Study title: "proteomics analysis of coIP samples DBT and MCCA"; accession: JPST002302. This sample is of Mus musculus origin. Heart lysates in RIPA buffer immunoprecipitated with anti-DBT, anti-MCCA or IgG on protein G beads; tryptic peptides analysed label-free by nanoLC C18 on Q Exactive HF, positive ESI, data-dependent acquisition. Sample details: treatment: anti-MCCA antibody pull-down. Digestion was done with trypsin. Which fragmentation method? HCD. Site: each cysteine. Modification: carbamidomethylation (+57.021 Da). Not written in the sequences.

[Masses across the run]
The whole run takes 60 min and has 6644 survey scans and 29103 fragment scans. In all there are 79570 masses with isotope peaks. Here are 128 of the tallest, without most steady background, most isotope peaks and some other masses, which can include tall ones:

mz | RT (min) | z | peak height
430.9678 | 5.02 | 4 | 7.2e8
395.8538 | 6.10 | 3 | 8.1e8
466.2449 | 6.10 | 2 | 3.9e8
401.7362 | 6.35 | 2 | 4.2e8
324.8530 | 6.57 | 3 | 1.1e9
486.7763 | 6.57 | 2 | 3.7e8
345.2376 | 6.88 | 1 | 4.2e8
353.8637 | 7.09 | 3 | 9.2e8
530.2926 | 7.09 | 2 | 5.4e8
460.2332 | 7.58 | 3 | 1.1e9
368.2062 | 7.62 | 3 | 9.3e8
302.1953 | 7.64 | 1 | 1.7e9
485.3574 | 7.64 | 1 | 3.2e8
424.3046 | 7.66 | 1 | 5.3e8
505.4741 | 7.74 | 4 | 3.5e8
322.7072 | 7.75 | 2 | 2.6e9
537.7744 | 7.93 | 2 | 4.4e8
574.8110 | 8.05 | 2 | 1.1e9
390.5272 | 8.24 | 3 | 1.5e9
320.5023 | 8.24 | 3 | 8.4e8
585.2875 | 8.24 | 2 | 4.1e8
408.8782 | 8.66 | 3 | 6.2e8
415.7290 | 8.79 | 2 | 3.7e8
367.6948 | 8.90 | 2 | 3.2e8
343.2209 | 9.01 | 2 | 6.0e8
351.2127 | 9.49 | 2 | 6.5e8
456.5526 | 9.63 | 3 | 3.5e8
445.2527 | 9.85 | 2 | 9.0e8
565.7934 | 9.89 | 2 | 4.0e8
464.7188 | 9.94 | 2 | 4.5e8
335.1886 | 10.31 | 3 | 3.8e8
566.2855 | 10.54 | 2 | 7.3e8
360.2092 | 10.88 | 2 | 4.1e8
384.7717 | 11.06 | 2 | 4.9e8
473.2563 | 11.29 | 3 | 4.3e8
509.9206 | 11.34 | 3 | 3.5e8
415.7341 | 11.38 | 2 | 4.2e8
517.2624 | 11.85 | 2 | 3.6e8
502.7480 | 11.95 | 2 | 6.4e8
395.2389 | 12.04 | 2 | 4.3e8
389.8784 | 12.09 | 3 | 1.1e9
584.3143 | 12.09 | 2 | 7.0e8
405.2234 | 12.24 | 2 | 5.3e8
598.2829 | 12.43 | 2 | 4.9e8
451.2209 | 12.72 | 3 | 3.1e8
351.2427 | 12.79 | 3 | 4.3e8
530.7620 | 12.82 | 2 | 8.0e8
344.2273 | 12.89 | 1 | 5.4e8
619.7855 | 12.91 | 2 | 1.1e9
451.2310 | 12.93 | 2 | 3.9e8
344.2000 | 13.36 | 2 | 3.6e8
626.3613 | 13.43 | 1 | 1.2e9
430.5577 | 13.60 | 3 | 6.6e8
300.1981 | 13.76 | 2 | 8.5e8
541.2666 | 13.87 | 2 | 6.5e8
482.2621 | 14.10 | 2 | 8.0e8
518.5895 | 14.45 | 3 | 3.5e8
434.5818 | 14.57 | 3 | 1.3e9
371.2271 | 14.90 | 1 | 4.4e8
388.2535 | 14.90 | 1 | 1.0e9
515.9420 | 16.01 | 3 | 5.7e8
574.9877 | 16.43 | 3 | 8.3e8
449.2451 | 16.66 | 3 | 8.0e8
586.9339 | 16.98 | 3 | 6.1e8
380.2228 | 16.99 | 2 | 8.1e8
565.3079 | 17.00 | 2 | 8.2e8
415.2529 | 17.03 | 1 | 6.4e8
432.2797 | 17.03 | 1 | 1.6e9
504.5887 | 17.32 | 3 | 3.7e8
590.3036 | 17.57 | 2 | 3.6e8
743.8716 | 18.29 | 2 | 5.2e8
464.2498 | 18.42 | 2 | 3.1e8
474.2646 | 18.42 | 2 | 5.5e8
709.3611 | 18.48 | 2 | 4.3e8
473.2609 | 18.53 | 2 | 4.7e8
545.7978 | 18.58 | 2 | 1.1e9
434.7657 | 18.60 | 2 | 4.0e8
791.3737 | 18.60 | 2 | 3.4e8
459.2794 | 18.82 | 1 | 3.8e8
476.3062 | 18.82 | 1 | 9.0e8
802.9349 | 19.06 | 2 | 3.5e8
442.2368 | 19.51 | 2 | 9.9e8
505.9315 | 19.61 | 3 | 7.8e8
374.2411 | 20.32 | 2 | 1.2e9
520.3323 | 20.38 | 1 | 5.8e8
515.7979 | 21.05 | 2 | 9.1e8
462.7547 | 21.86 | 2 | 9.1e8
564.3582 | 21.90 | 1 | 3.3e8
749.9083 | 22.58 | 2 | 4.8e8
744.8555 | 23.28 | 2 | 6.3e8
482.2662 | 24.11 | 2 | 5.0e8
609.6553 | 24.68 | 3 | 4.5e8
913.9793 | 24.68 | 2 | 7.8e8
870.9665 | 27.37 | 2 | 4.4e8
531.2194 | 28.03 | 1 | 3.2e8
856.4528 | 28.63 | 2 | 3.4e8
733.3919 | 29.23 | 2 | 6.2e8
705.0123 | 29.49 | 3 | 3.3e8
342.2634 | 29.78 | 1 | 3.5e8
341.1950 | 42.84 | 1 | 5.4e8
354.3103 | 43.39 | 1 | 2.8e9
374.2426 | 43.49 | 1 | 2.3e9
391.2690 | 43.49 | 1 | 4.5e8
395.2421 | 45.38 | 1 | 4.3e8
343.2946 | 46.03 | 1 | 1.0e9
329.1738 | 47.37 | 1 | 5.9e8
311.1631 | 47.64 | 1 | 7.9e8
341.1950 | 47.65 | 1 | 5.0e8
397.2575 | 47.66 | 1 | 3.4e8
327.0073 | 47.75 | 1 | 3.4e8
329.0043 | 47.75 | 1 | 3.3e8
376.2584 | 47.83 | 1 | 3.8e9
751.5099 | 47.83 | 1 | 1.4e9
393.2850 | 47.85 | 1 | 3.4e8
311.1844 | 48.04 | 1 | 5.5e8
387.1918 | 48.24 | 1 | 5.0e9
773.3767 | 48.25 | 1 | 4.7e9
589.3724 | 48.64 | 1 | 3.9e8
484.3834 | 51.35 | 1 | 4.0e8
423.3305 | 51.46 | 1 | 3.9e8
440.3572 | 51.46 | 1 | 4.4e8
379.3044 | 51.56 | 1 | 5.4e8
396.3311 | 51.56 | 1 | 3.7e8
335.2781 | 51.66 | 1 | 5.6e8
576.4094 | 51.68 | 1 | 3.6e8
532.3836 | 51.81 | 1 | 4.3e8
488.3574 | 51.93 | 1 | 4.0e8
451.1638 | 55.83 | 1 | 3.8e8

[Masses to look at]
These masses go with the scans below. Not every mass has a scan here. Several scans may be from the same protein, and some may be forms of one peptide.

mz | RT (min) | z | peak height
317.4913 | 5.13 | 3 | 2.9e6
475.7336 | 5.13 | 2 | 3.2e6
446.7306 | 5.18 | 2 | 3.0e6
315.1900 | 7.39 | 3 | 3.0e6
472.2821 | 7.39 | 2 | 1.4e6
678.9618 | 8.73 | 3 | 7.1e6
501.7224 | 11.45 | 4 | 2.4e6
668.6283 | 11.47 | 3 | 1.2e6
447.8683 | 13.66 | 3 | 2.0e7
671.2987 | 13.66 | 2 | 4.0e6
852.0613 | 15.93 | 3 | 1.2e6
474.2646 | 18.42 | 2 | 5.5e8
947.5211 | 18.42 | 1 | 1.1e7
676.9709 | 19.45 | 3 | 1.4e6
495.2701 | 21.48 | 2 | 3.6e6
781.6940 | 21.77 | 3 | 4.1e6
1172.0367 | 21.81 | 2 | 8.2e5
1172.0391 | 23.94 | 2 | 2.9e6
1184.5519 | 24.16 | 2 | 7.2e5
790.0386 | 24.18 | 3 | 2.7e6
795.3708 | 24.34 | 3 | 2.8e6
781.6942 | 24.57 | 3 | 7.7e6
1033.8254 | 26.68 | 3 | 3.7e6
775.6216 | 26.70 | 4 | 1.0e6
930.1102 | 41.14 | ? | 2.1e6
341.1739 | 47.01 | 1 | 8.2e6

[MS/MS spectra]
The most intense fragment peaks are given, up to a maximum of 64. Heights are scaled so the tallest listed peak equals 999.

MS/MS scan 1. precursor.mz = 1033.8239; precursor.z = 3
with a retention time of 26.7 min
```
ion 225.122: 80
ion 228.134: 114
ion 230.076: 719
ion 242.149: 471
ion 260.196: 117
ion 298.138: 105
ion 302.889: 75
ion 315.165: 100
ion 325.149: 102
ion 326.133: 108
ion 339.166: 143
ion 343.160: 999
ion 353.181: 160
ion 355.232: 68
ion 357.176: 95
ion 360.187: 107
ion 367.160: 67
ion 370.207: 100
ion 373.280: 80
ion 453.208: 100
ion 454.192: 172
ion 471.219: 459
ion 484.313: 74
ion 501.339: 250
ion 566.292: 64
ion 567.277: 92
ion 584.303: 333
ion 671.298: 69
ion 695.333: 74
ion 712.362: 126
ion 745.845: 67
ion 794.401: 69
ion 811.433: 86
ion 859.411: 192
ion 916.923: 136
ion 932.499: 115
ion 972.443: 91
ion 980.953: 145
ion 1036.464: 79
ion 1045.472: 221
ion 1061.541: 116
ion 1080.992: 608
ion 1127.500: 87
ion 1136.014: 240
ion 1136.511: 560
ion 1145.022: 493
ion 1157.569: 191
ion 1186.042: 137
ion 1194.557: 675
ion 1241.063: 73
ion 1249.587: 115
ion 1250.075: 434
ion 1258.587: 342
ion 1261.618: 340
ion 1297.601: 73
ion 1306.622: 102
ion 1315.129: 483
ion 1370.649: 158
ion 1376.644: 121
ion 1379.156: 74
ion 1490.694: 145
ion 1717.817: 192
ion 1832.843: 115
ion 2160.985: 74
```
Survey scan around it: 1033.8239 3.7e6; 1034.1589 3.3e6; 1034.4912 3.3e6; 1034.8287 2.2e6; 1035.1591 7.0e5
Peptide call: NDLQLQVQAEQDNLNDAEERCDQLIK (prob. 99%)
Ions assigned: 228.134 is QV internal, 230.076 is b2, 242.149 is LQ internal, 260.196 is y2, 315.165 is a3, 325.149 is b3-H2O, 326.133 is b3-NH3, 343.160 is b3, 355.232 is LQL internal, 357.176 is DLQ internal, 370.207 is QLQ internal, 373.280 is y3, 453.208 is b4-H2O, 454.192 is b4-NH3, 471.219 is b4, 484.313 is y4-NH3, 501.339 is y4, 566.292 is b5-H2O, 567.277 is b5-NH3, 584.303 is b5, 695.333 is b6-NH3, 712.362 is b6, 745.845 is y12²⁺, 794.401 is b7-NH3, 811.433 is b7, 859.411 is y14²⁺, 916.923 is y15²⁺, 932.499 is y7, 972.443 is y16-NH3²⁺, 980.953 is y16²⁺, 1036.464 is y17-H2O²⁺, 1045.472 is y17²⁺, 1061.541 is y8, 1080.992 is y18²⁺, 1136.014 is y19-H2O²⁺, 1136.511 is y19-NH3²⁺, 1145.022 is y19²⁺, 1186.042 is y20-NH3²⁺, 1194.557 is y20²⁺, 1249.587 is y21-H2O²⁺, 1250.075 is y21-NH3²⁺, 1258.587 is y21²⁺, 1261.618 is y10, 1306.622 is y22-NH3²⁺, 1315.129 is y22²⁺, 1370.649 is y23-NH3²⁺, 1376.644 is y11, 1379.156 is y23²⁺, 1490.694 is y12, 1717.817 is y14, 1832.843 is y15, 2160.985 is y18

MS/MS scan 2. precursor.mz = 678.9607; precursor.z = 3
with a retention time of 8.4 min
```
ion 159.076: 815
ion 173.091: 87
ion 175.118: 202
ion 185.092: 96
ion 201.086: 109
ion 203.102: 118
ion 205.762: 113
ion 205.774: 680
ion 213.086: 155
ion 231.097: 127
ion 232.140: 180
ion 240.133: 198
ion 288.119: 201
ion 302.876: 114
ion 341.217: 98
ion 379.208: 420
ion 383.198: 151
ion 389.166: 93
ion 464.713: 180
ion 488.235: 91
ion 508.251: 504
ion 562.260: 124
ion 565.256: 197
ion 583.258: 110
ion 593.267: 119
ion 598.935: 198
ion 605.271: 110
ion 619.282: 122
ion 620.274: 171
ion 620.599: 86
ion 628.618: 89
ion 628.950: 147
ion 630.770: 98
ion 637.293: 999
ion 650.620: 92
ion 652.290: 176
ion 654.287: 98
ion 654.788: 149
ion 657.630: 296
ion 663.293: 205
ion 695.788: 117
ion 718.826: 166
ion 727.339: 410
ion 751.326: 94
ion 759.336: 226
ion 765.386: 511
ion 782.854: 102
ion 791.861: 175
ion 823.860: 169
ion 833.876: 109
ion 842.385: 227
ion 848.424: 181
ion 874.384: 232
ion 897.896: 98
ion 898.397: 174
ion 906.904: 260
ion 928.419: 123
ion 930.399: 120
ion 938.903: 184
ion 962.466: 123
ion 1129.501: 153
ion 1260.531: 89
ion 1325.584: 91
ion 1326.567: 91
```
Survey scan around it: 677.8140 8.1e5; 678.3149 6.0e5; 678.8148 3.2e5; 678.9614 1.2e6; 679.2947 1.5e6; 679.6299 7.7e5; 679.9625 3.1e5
Peptide call: no peptide assigned

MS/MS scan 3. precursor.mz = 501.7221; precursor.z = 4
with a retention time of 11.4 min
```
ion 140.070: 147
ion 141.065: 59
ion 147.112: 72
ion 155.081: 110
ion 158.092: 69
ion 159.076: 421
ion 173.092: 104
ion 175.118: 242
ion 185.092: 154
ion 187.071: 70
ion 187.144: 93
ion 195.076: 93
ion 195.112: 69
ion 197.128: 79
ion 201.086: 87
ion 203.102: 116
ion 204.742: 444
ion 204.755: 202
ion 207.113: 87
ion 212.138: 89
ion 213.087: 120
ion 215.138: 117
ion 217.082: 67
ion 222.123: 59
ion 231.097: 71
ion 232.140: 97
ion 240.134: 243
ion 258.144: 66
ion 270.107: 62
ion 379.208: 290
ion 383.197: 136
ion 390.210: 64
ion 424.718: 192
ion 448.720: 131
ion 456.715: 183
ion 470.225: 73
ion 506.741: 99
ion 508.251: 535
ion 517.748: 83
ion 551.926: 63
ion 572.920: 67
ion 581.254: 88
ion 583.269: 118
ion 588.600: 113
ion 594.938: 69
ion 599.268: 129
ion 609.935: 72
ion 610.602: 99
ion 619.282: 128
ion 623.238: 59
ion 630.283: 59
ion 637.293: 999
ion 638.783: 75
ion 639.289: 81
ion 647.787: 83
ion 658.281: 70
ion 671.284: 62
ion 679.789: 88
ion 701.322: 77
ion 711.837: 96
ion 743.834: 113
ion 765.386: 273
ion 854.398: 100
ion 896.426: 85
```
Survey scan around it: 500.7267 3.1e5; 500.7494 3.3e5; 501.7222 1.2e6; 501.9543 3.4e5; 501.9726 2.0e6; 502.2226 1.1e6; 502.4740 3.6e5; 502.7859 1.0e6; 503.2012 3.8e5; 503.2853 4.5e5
Peptide call: SAETEKEM[Oxidation]AN[Deamidated]MKEEFGR (prob. 85%) / SAETEKEMAN[Deamidated]M[Oxidation]KEEFGR (prob. 10%)
Ions assigned, taking the likeliest candidate: 141.065 is b2-H2O, 158.092 is y1-NH3, 159.076 is b2, 173.092 is AE-CO internal, 175.118 is y1, 187.071 is AN[Deamidated] internal, 201.086 is AE internal, 203.102 is ET-CO internal, 213.087 is ET-H2O internal, 231.097 is ET internal, 232.140 is y2, 240.134 is EK-H2O internal, 258.144 is EK internal, 270.107 is b3-H2O, 379.208 is y3, 383.197 is y6²⁺, 448.720 is y7²⁺, 508.251 is y4, 572.920 is y14³⁺, 619.282 is y5-H2O, 637.293 is y5, 647.787 is y11-CH4SO²⁺, 679.789 is y11²⁺, 711.837 is y12-CH4SO²⁺, 743.834 is y12²⁺, 765.386 is y6, 896.426 is y7

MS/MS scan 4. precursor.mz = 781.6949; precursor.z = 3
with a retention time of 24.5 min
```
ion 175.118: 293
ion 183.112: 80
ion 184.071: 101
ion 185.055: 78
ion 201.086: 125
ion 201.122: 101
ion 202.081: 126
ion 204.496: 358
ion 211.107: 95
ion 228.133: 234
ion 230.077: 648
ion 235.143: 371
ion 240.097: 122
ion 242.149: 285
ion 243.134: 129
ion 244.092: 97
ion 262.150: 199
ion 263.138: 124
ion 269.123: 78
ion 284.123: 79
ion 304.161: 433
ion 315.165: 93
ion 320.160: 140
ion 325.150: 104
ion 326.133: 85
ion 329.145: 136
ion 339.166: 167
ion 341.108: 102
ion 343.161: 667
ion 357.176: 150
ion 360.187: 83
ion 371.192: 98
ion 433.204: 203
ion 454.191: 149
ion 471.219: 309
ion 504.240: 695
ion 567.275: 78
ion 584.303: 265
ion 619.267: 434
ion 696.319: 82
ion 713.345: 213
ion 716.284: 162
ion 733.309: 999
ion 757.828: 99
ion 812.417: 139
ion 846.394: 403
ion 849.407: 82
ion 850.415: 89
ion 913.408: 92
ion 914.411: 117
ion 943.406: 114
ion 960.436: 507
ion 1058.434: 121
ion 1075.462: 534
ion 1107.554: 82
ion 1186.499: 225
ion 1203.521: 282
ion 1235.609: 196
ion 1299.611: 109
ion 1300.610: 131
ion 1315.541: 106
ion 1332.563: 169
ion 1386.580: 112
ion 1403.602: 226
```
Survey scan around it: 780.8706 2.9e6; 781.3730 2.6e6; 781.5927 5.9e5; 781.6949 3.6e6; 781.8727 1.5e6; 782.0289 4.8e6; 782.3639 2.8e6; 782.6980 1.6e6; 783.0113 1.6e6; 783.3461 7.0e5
Compared with scan 1, this peptide measures about 756.39 Da lighter. The peaks in common include that scan's b2, b3, b4 and b5.
Peptide call: NDLQLQ[Deamidated]VQAEQDNLNDAEER (prob. 99%)
Ions assigned: 175.118 is y1, 201.086 is AE internal, 202.081 is a2, 228.133 is VQ internal, 230.077 is b2, 242.149 is LQ internal, 243.134 is LQ[Deamidated] internal, 244.092 is QD internal, 304.161 is y2, 315.165 is a3, 325.150 is b3-H2O, 326.133 is b3-NH3, 329.145 is QAE internal, 343.161 is b3, 357.176 is DLQ internal, 371.192 is QLQ[Deamidated] internal, 433.204 is y3, 454.191 is b4-NH3, 471.219 is b4, 504.240 is y4, 567.275 is b5-NH3, 584.303 is b5, 619.267 is y5, 696.319 is b6-NH3, 713.345 is b6, 716.284 is y6-NH3, 733.309 is y6, 812.417 is b7, 846.394 is y7, 943.406 is y8-NH3, 960.436 is y8, 1058.434 is y9-NH3, 1075.462 is y9, 1186.499 is y10-NH3, 1203.521 is y10, 1315.541 is y11-NH3, 1332.563 is y11, 1386.580 is y12-NH3, 1403.602 is y12

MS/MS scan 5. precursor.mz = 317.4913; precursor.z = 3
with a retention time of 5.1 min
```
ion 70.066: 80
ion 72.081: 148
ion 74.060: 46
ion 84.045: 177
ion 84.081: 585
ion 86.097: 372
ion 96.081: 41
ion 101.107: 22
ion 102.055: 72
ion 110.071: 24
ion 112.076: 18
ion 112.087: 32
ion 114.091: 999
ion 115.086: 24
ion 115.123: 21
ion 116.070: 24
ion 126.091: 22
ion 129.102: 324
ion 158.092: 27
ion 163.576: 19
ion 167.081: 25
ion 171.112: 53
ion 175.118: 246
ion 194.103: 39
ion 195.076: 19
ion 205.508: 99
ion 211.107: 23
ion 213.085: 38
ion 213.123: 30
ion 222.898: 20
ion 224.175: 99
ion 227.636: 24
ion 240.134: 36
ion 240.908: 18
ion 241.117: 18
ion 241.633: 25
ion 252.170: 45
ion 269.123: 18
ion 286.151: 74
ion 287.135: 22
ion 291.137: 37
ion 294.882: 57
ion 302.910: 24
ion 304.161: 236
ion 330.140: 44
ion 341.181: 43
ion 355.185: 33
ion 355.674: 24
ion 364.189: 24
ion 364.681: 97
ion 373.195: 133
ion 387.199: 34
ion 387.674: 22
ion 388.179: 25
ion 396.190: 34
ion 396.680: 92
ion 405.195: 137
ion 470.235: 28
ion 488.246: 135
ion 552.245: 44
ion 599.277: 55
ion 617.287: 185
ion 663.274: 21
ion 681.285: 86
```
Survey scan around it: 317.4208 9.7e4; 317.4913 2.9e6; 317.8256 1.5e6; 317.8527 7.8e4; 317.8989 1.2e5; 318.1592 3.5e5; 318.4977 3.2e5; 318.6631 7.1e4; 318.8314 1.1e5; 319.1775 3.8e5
Peptide call: [Acetyl]-VKEM[Oxidation]TER (prob. 90%)
Ions assigned: 72.081 is immonium V, 74.060 is immonium T, 84.045 is immonium E-H2O, 84.081 is immonium K-NH3, 101.107 is immonium K, 102.055 is immonium E, 112.087 is immonium R-NH3, 114.091 is a1, 158.092 is y1-NH3, 175.118 is y1, 194.103 is y3-H2O²⁺, 252.170 is b2-H2O, 286.151 is y2-H2O, 287.135 is y2-NH3, 304.161 is y2, 373.195 is y6-CH4SO²⁺, 387.199 is y3-H2O, 388.179 is y3-NH3, 396.190 is y6-H2O²⁺, 396.680 is y6-NH3²⁺, 405.195 is y6²⁺, 488.246 is y4-CH4SO, 552.245 is y4, 617.287 is y5-CH4SO, 663.274 is y5-H2O, 681.285 is y5

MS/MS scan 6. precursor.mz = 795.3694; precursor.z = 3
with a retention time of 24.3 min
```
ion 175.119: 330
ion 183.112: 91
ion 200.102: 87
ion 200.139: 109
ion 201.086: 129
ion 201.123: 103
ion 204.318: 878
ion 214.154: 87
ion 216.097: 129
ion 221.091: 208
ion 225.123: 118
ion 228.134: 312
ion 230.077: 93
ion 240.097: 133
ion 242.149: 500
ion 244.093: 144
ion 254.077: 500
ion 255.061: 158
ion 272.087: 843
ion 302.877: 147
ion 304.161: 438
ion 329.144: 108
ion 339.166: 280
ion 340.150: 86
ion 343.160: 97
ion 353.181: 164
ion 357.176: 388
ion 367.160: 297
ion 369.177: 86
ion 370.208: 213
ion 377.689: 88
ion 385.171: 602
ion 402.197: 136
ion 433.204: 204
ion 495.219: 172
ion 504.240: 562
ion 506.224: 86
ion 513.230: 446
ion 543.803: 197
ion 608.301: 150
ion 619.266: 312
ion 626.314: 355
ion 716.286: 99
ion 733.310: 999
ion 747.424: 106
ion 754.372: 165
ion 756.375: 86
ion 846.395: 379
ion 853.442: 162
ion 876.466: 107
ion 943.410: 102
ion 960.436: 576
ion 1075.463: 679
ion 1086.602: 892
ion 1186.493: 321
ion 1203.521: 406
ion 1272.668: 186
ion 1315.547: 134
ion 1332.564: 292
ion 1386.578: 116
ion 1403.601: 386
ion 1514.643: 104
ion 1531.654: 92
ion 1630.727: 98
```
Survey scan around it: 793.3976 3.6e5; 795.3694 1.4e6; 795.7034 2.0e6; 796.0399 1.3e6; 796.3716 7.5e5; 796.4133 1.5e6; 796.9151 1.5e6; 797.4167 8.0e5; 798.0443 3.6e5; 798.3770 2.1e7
Compared with scan 4, the neutral mass is about 41.02 Da heavier. Shared peaks include scan 4's y5, y6, y7, y8, y9, y10, y11 and y12. Shifted by that mass: that scan's b6 to 754.372, b7 to 853.442.
Peptide call: [Acetyl]-NDLQLQVQAEQDNLNDAEER (prob. 80%)
Ions assigned: 175.119 is y1, 200.102 is QA internal, 200.139 is QV-CO internal, 201.086 is AE internal, 214.154 is LQ-CO internal, 228.134 is QV internal, 230.077 is DN internal, 242.149 is LQ internal, 244.093 is a2, 254.077 is b2-H2O, 255.061 is b2-NH3, 272.087 is b2, 304.161 is y2, 329.144 is QAE internal, 343.160 is DNL internal, 357.176 is a3, 367.160 is y6²⁺, 370.208 is QLQ internal, 385.171 is b3, 433.204 is y3, 495.219 is b4-H2O, 504.240 is y4, 513.230 is b4, 608.301 is b5-H2O, 619.266 is y5, 626.314 is b5, 716.286 is y6-NH3, 733.310 is y6, 754.372 is b6, 846.395 is y7, 853.442 is b7, 943.410 is y8-NH3, 960.436 is y8, 1075.463 is y9, 1186.493 is y10-NH3, 1203.521 is y10, 1315.547 is y11-NH3, 1332.564 is y11, 1386.578 is y12-NH3, 1403.601 is y12, 1514.643 is y13-NH3, 1531.654 is y13, 1630.727 is y14

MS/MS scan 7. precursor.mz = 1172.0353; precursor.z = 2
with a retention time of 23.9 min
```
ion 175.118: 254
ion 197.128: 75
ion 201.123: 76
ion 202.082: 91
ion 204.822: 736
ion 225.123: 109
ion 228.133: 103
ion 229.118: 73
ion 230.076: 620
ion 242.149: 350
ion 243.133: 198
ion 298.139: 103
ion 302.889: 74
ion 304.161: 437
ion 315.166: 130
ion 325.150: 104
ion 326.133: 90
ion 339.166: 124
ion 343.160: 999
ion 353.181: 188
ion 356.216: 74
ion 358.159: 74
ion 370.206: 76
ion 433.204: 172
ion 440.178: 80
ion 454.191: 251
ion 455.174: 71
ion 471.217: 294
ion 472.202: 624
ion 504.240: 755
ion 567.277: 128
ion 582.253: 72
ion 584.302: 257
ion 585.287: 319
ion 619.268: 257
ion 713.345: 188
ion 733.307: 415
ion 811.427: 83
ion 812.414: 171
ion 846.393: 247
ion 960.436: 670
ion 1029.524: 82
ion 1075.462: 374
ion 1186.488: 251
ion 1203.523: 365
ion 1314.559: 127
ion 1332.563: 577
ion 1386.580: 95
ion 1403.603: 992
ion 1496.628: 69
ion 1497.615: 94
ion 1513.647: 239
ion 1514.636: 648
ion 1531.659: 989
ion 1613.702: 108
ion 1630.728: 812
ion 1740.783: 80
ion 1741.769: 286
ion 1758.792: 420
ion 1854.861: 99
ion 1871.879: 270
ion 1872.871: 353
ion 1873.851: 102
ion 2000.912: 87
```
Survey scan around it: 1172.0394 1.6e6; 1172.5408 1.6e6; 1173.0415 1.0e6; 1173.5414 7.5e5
The same neutral mass as scan 4, in a different charge state. A modification may sit on another residue here, which would move the fragments between the two sites. Recurring here: that scan's y5, y6, y7, y8, y9, y10, y11 and y12.
Peptide call: NDLQ[Deamidated]LQVQAEQDNLNDAEER (prob. 98%)
Ions assigned: 175.118 is y1, 201.123 is DL-CO internal, 202.082 is a2, 228.133 is QV internal, 229.118 is DL internal, 230.076 is b2, 242.149 is LQ internal, 243.133 is LQ[Deamidated] internal, 304.161 is y2, 315.166 is a3, 325.150 is b3-H2O, 326.133 is b3-NH3, 343.160 is b3, 356.216 is LQ[Deamidated]L internal, 358.159 is DLQ[Deamidated] internal, 433.204 is y3, 454.191 is b4-H2O, 455.174 is b4-NH3, 471.217 is QDNL internal, 472.202 is b4, 504.240 is y4, 567.277 is b5-H2O, 585.287 is b5, 619.268 is y5, 713.345 is b6, 733.307 is y6, 812.414 is b7, 846.393 is y7, 960.436 is y8, 1075.462 is y9, 1186.488 is y10-NH3, 1203.523 is y10, 1314.559 is y11-H2O, 1332.563 is y11, 1386.580 is y12-NH3, 1403.603 is y12, 1513.647 is y13-H2O, 1514.636 is y13-NH3, 1531.659 is y13, 1613.702 is y14-NH3, 1630.728 is y14, 1740.783 is y15-H2O, 1741.769 is y15-NH3, 1758.792 is y15, 1871.879 is y16, 1872.871 is y16 isotope, 2000.912 is y17

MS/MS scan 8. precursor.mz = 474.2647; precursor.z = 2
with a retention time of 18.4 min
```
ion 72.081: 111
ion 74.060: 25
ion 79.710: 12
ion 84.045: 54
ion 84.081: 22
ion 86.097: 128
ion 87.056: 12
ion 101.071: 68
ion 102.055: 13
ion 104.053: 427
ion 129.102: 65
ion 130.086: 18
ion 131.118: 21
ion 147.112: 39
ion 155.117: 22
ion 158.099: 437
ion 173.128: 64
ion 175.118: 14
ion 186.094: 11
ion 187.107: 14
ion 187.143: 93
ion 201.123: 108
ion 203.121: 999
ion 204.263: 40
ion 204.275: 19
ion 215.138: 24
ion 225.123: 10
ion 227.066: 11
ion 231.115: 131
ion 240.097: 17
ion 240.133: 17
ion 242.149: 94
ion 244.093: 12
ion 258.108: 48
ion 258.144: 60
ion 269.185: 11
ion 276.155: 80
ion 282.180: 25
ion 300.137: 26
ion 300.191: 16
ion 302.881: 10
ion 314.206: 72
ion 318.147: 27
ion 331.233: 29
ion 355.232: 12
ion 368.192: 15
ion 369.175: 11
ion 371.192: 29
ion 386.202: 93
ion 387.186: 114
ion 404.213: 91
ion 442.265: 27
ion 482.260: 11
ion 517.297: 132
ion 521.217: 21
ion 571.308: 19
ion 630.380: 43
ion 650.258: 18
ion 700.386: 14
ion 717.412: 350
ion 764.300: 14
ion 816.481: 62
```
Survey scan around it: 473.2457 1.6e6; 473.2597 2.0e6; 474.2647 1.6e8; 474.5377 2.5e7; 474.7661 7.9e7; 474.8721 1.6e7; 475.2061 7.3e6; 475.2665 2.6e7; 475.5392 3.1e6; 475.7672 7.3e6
Peptide call: MVSLLQEK (prob. 99%)
Ions assigned: 72.081 is immonium V, 84.045 is immonium E-H2O, 84.081 is immonium K-NH3, 86.097 is immonium L/I, 101.071 is immonium Q, 102.055 is immonium E, 104.053 is immonium M, 129.102 is y1-H2O, 130.086 is y1-NH3, 147.112 is y1, 173.128 is SL-CO internal, 187.107 is VS internal, 201.123 is SL internal, 203.121 is a2, 231.115 is b2, 240.097 is QE-H2O internal, 242.149 is LQ internal, 258.108 is QE internal, 258.144 is y2-H2O, 276.155 is y2, 282.180 is VSL-H2O internal, 300.137 is b3-H2O, 300.191 is VSL internal, 314.206 is SLL internal, 318.147 is b3, 355.232 is LLQ internal, 371.192 is LQE internal, 386.202 is y3-H2O, 387.186 is y3-NH3, 404.213 is y3, 442.265 is SLLQ internal, 517.297 is y4, 630.380 is y5, 700.386 is y6-NH3, 717.412 is y6, 816.481 is y7

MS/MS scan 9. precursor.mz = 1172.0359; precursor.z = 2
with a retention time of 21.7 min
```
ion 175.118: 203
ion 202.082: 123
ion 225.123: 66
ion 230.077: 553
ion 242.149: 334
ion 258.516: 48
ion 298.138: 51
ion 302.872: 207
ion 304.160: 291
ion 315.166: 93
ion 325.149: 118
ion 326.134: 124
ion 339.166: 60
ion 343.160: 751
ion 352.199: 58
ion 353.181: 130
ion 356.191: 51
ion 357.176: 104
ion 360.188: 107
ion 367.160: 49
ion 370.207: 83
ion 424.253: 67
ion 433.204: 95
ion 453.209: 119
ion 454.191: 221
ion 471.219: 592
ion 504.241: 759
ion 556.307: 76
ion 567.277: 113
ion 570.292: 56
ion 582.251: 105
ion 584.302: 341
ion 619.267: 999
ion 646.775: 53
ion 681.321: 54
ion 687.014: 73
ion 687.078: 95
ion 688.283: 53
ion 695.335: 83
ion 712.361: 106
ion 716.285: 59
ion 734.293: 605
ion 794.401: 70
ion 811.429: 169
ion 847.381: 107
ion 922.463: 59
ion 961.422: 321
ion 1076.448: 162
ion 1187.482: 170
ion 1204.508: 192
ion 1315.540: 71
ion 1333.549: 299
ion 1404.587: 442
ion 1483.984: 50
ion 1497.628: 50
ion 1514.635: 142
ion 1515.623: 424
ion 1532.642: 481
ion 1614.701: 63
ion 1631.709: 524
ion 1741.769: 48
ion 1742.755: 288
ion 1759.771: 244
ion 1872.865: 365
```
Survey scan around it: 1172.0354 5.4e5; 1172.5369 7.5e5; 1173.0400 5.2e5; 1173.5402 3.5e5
The same precursor as scan 7, but 2 min earlier. A modification may sit on another residue here, which would move the fragments between the two sites. Shared peaks include that scan's b2, b3, y1, y2, y3, y4 and y5.
Peptide call: NDLQLQVQAEQDNLN[Deamidated]DAEER (prob. 99%)
Ions assigned: 175.118 is y1, 202.082 is a2, 230.077 is b2, 242.149 is LQ internal, 304.160 is y2, 315.166 is a3, 325.149 is b3-H2O, 326.134 is b3-NH3, 343.160 is b3, 356.191 is QVQ internal, 357.176 is DLQ internal, 370.207 is QLQ internal, 433.204 is y3, 453.209 is b4-H2O, 454.191 is b4-NH3, 471.219 is b4, 504.241 is y4, 556.307 is a5, 567.277 is b5-NH3, 584.302 is b5, 619.267 is y5, 695.335 is b6-NH3, 712.361 is b6, 716.285 is y6-H2O, 734.293 is y6, 794.401 is b7-NH3, 811.429 is b7, 847.381 is y7, 922.463 is b8-NH3, 961.422 is y8, 1076.448 is y9, 1187.482 is y10-NH3, 1204.508 is y10, 1315.540 is y11-H2O, 1333.549 is y11, 1404.587 is y12, 1514.635 is y13-H2O, 1515.623 is y13-NH3, 1532.642 is y13, 1631.709 is y14, 1741.769 is y15-H2O, 1742.755 is y15-NH3, 1759.771 is y15, 1872.865 is y16

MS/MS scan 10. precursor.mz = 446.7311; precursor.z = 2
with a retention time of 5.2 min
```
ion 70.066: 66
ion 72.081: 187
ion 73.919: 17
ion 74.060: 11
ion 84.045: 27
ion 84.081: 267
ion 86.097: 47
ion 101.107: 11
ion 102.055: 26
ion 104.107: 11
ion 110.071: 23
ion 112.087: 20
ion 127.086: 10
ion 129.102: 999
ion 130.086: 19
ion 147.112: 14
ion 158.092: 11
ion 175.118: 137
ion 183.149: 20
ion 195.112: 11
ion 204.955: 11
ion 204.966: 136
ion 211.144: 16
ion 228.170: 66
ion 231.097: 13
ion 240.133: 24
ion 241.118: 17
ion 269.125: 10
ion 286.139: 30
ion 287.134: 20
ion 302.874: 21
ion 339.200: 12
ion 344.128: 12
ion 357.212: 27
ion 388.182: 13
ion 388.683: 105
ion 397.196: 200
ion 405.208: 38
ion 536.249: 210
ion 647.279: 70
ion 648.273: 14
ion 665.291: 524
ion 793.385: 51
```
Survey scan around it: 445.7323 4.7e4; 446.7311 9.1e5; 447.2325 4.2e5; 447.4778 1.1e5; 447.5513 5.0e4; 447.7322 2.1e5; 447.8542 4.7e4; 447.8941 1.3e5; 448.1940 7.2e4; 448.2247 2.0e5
Peptide call: VKEMTER (prob. 99%)
Ions assigned: 72.081 is immonium V, 74.060 is immonium T, 84.045 is immonium E-H2O, 84.081 is immonium K-NH3, 101.107 is immonium K, 102.055 is immonium E, 112.087 is immonium R-NH3, 158.092 is y1-NH3, 175.118 is y1, 211.144 is b2-NH3, 228.170 is b2, 231.097 is TE internal, 287.134 is y2-NH3, 339.200 is b3-H2O, 357.212 is b3, 388.182 is y3-NH3, 388.683 is y6-NH3²⁺, 397.196 is y6²⁺, 405.208 is y3, 536.249 is y4, 647.279 is y5-H2O, 665.291 is y5, 793.385 is y6

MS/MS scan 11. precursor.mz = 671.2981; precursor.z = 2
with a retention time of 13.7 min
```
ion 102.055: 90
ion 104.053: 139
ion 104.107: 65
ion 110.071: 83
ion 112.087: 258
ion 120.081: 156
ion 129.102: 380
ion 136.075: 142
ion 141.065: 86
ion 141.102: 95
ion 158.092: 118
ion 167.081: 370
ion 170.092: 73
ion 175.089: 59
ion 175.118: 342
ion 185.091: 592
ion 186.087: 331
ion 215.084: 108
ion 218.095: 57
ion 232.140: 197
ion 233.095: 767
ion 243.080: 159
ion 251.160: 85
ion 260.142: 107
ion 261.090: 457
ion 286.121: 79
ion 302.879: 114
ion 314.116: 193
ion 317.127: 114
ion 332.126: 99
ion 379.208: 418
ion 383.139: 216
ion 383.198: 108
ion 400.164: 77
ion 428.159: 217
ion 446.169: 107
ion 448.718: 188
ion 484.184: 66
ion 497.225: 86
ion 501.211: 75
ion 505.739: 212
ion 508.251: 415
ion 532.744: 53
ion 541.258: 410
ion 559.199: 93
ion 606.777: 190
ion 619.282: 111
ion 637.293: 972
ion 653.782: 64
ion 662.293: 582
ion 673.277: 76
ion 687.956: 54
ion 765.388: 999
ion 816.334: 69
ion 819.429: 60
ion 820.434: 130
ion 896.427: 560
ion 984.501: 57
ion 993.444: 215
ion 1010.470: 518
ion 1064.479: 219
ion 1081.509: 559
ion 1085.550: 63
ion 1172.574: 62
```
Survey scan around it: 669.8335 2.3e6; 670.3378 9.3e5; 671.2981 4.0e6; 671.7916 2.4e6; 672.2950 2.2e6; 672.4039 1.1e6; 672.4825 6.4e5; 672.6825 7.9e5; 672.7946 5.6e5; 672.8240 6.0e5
Compared with scan 3, the neutral mass is about 662.28 Da lighter. The peaks in common include scan 3's y2, y3, y4, y5, y6, y6²⁺, y7 and y7²⁺.
Peptide call: EMANMKEEFGR (prob. 99%)
Ions assigned: 102.055 is a1, 104.053 is immonium M, 112.087 is immonium R-NH3, 120.081 is immonium F, 158.092 is y1-NH3, 175.118 is y1, 186.087 is AN internal, 232.140 is y2, 233.095 is a2, 243.080 is b2-H2O, 260.142 is MK internal, 261.090 is b2, 314.116 is b3-H2O, 317.127 is MAN internal, 332.126 is b3, 379.208 is y3, 383.198 is y6²⁺, 428.159 is b4-H2O, 446.169 is b4, 448.718 is y7²⁺, 497.225 is y8-NH3²⁺, 505.739 is y8²⁺, 508.251 is y4, 532.744 is y9-NH3²⁺, 541.258 is y9²⁺, 559.199 is b5-H2O, 606.777 is y10²⁺, 619.282 is y5-H2O, 637.293 is y5, 662.293 is precursor-H2O²⁺, 765.388 is y6, 816.334 is b7-H2O, 896.427 is y7, 993.444 is y8-NH3, 1010.470 is y8, 1064.479 is y9-NH3, 1081.509 is y9

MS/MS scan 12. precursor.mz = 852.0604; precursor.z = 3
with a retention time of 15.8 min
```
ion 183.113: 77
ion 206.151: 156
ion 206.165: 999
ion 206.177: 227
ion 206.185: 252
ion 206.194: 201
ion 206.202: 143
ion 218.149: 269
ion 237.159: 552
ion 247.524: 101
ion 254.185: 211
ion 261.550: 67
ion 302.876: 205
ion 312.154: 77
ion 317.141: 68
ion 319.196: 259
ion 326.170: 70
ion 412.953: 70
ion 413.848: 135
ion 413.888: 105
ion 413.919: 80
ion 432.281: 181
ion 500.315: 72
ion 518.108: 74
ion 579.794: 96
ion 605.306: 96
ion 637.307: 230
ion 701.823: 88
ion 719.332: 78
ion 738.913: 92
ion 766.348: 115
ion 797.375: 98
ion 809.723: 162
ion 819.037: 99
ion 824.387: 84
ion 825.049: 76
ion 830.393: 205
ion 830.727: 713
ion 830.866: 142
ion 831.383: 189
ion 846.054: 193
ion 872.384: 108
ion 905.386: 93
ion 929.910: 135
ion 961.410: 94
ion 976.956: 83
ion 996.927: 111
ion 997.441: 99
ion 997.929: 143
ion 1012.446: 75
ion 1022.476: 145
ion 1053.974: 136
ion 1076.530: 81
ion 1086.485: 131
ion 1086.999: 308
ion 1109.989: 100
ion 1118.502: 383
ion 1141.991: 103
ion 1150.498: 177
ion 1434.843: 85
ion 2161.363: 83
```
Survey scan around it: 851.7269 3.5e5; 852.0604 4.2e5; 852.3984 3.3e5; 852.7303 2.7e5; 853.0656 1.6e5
Peptide call: [Carbamyl]-VKEMTERLEDEEEM[Oxidation]NAELTAK (prob. 35%)
Ions assigned: 218.149 is y2, 319.196 is y3, 432.281 is y4, 830.727 is precursor-CH4SO³⁺, 831.383 is b13²⁺, 846.054 is precursor-H2O³⁺, 997.441 is b16²⁺, 1012.446 is y17²⁺, 1022.476 is y9, 1109.989 is b18-NH3²⁺, 1118.502 is b18²⁺

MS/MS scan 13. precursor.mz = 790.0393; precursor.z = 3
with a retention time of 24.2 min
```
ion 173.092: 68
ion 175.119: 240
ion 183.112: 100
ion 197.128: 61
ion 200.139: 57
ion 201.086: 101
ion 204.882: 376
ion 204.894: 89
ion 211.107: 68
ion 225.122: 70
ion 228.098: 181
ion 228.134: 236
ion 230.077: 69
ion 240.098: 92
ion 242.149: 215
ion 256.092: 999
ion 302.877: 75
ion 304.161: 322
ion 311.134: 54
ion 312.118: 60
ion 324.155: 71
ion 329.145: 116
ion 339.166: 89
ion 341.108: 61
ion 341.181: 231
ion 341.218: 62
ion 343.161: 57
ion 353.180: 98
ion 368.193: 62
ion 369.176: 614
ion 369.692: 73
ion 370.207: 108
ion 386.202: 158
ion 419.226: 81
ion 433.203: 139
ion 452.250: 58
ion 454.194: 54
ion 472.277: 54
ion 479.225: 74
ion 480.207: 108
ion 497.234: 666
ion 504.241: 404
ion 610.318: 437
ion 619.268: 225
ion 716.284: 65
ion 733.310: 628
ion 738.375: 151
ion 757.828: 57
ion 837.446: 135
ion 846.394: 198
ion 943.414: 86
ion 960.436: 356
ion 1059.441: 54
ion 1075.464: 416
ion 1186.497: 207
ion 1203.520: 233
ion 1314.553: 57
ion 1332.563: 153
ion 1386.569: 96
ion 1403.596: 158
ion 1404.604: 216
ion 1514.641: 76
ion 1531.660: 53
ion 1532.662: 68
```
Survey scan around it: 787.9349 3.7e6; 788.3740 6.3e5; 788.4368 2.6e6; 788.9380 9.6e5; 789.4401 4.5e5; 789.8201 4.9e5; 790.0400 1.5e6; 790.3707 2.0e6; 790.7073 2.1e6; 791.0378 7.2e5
Against scan 4, this peptide measures about 25.03 Da heavier. The peaks in common include that scan's y5, y6, y7, y8, y9, y10, y11 and y12. Moved by the same mass: scan 4's b6 to 738.375, b7 to 837.446.
Peptide call: [Delta:H(2)C(2)]-NDLQLQVQAEQDNLNDAEER (prob. 85%)
Ions assigned: 173.092 is AE-CO internal, 175.119 is y1, 200.139 is QV-CO internal, 201.086 is AE internal, 228.098 is a2, 228.134 is QV internal, 230.077 is DN internal, 242.149 is LQ internal, 256.092 is b2, 304.161 is y2, 311.134 is QAE-H2O internal, 329.145 is QAE internal, 341.181 is a3, 341.218 is LQV internal, 343.161 is DNL internal, 369.176 is b3, 370.207 is QLQ internal, 433.203 is y3, 479.225 is b4-H2O, 480.207 is b4-NH3, 497.234 is b4, 504.241 is y4, 610.318 is b5, 619.268 is y5, 716.284 is y6-NH3, 733.310 is y6, 738.375 is b6, 837.446 is b7, 846.394 is y7, 943.414 is y8-NH3, 960.436 is y8, 1075.464 is y9, 1186.497 is y10-NH3, 1203.520 is y10, 1314.553 is y11-H2O, 1332.563 is y11, 1386.569 is y12-NH3, 1403.596 is y12, 1404.604 is y12 isotope, 1514.641 is y13-NH3, 1531.660 is y13, 1532.662 is y13 isotope

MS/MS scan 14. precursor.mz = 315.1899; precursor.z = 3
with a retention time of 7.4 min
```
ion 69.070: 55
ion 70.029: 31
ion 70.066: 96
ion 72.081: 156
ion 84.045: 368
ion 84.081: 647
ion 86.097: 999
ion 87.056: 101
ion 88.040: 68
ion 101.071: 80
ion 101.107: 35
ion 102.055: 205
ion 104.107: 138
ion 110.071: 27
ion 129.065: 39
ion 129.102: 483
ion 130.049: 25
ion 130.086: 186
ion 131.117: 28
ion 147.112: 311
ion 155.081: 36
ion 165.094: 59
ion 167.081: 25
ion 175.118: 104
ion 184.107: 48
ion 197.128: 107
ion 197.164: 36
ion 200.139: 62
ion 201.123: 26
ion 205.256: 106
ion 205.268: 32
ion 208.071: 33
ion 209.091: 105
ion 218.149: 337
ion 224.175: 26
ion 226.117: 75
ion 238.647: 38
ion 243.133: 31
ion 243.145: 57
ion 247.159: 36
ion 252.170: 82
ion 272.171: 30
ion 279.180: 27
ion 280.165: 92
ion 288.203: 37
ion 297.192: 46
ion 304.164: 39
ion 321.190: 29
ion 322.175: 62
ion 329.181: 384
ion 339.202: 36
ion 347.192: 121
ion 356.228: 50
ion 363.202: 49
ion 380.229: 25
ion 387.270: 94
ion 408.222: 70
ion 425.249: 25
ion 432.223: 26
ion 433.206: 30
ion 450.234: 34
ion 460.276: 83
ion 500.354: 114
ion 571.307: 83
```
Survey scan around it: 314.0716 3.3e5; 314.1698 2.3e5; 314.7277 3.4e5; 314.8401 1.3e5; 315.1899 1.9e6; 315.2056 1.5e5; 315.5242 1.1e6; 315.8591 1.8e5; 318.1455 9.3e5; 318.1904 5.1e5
Peptide call: NKIQLEAK (prob. 99%)
Ions assigned: 84.045 is immonium E-H2O, 84.081 is immonium K-NH3, 86.097 is immonium L/I, 87.056 is a1, 101.071 is immonium Q, 101.107 is immonium K, 102.055 is immonium E, 129.102 is y1-H2O, 130.086 is y1-NH3, 147.112 is y1, 165.094 is y3-H2O²⁺, 200.139 is y2-H2O, 201.123 is y2-NH3, 218.149 is y2, 226.117 is b2-NH3, 243.133 is LE internal, 243.145 is b2, 329.181 is y3-H2O, 339.202 is b3-NH3, 347.192 is y3, 356.228 is b3, 460.276 is y4, 571.307 is y5-NH3

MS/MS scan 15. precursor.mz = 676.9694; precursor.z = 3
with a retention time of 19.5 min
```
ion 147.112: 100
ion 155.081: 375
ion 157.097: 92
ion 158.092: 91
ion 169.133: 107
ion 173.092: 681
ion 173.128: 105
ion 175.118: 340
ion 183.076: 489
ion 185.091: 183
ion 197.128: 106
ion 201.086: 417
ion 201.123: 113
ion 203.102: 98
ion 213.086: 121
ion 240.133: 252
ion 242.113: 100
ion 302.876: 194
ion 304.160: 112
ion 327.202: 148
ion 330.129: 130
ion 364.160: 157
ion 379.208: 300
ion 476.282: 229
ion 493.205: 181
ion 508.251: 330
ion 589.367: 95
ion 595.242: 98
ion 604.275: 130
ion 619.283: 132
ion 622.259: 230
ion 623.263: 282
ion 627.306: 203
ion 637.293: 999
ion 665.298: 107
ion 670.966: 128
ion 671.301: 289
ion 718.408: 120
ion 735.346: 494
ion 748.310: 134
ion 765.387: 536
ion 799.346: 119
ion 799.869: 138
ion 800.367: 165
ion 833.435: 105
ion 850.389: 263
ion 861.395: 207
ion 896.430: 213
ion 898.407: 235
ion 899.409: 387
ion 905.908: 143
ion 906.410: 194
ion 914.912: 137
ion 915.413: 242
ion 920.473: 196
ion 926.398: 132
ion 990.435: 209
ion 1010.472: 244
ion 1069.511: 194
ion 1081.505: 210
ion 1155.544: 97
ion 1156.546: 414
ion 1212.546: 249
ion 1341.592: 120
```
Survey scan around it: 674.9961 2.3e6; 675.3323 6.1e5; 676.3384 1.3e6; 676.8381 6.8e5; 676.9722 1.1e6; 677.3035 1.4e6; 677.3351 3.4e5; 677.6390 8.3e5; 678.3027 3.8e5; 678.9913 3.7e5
Compared with scan 11, this peptide measures about 687.30 Da heavier. The peaks in common include scan 11's y1, y3, y4, y5, y6, y7, y8 and y9.
Peptide call: [Acetyl]-SAETEKEMANMKEEFGR (prob. 90%)
Ions assigned: 158.092 is y1-NH3, 173.092 is a2, 175.118 is y1, 183.076 is b2-H2O, 201.086 is b2, 330.129 is b3, 379.208 is y3, 508.251 is y4, 619.283 is y5-H2O, 637.293 is y5, 670.966 is precursor-H2O³⁺, 671.301 is y11²⁺, 735.346 is y12²⁺, 765.387 is y6, 799.346 is b7-H2O, 799.869 is y13²⁺, 800.367 is y13²⁺ isotope, 850.389 is y14²⁺, 896.430 is y7, 905.908 is y15-H2O²⁺, 906.410 is y15-H2O²⁺ isotope, 914.912 is y15²⁺, 915.413 is y15²⁺ isotope, 1010.472 is y8, 1081.505 is y9, 1212.546 is y10, 1341.592 is y11

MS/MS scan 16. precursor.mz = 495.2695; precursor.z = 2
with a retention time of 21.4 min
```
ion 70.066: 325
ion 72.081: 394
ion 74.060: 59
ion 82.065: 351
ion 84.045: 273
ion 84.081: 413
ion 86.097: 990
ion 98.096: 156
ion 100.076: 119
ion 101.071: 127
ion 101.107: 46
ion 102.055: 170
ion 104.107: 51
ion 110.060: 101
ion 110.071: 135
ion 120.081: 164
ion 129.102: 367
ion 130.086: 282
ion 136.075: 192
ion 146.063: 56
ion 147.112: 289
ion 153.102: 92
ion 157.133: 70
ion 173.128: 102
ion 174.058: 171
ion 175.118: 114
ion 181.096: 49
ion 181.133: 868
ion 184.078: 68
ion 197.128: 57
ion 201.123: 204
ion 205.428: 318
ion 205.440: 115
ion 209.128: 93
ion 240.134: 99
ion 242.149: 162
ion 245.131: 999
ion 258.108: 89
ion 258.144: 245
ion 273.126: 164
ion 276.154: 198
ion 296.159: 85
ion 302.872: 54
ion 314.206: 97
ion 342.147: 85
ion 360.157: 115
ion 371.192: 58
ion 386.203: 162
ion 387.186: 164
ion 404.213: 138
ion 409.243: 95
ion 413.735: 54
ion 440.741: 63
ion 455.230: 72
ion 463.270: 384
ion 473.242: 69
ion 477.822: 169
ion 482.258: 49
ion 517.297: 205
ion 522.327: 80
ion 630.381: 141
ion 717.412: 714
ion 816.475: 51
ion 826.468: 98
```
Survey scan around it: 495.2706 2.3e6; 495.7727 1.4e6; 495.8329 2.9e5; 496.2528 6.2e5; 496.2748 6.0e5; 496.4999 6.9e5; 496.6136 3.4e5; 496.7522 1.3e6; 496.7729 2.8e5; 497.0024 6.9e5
Relative to scan 8, this peptide measures about 42.01 Da heavier. The peaks in common include that scan's y1, y2, y3, y4, y5, y6 and y7. Shifted by that mass: scan 8's b2 to 273.126, b3 to 360.157.
Peptide call: [Acetyl]-MVSLLQEK (prob. 85%)
Ions assigned: 72.081 is immonium V, 84.045 is immonium E-H2O, 84.081 is immonium K-NH3, 86.097 is immonium L/I, 101.071 is immonium Q, 101.107 is immonium K, 102.055 is immonium E, 129.102 is y1-H2O, 130.086 is y1-NH3, 146.063 is a1, 147.112 is y1, 173.128 is SL-CO internal, 174.058 is b1, 201.123 is SL internal, 242.149 is LQ internal, 245.131 is a2, 258.108 is QE internal, 258.144 is y2-H2O, 273.126 is b2, 276.154 is y2, 314.206 is SLL internal, 342.147 is b3-H2O, 360.157 is b3, 371.192 is LQE internal, 386.203 is y3-H2O, 387.186 is y3-NH3, 404.213 is y3, 455.230 is b4-H2O, 473.242 is b4, 517.297 is y4, 630.381 is y5, 717.412 is y6, 816.475 is y7

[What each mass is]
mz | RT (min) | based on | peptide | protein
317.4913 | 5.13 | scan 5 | [Acetyl]-VKEM[Oxidation]TER | Myh6 (or a close relative)
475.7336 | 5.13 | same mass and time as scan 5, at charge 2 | [Acetyl]-VKEM[Oxidation]TER | Myh6 (or a close relative)
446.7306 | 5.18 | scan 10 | VKEMTER | Myh6 (or a close relative)
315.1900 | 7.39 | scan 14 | NKIQLEAK | Myh6 (or a close relative)
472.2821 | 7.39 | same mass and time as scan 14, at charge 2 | NKIQLEAK | Myh6 (or a close relative)
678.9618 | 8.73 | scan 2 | unlabelled | -
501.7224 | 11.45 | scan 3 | SAETEKEM[Oxidation]AN[Deamidated]MKEEFGR (site uncertain) | Myh6
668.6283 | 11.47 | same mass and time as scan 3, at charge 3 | SAETEKEM[Oxidation]AN[Deamidated]MKEEFGR (site uncertain) | Myh6
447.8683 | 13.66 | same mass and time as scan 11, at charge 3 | EMANMKEEFGR | Myh6
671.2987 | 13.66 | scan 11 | EMANMKEEFGR | Myh6
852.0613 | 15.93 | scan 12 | [Carbamyl]-VKEMTERLEDEEEM[Oxidation]NAELTAK (only a guess) | Myh6 (or a close relative), if the peptide is right
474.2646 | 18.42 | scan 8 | MVSLLQEK | Myh6 (or a close relative)
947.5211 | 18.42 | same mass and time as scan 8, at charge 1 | MVSLLQEK | Myh6 (or a close relative)
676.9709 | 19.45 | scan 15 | [Acetyl]-SAETEKEMANMKEEFGR | Myh6
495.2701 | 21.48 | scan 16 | [Acetyl]-MVSLLQEK | Myh6 (or a close relative)
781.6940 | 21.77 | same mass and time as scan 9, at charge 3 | NDLQLQVQAEQDNLN[Deamidated]DAEER | Myh6
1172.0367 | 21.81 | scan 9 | NDLQLQVQAEQDNLN[Deamidated]DAEER | Myh6
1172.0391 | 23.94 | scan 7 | NDLQ[Deamidated]LQVQAEQDNLNDAEER | Myh6
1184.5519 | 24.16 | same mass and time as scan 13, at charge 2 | [Delta:H(2)C(2)]-NDLQLQVQAEQDNLNDAEER | Myh6
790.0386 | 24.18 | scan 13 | [Delta:H(2)C(2)]-NDLQLQVQAEQDNLNDAEER | Myh6
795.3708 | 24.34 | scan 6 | [Acetyl]-NDLQLQVQAEQDNLNDAEER (uncertain) | Myh6, if the peptide is right
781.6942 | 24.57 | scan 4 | NDLQLQ[Deamidated]VQAEQDNLNDAEER | Myh6
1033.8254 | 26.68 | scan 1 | NDLQLQVQAEQDNLNDAEERCDQLIK | Myh6
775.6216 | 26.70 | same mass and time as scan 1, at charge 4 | NDLQLQVQAEQDNLNDAEERCDQLIK | Myh6
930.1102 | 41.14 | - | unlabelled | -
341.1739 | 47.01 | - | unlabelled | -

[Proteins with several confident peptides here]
- Scans 1, 3, 4, 5, 7, 8, 9, 10, 11, 13, 14, 15 and 16: 7 peptides of Myosin-6 (Myh6, Q02566). These scans cover residues 844-860 and 879-927 of its 1938 residues. 3 of the peptides could also come from a close relative. Scans 6 and 12 may belong here too.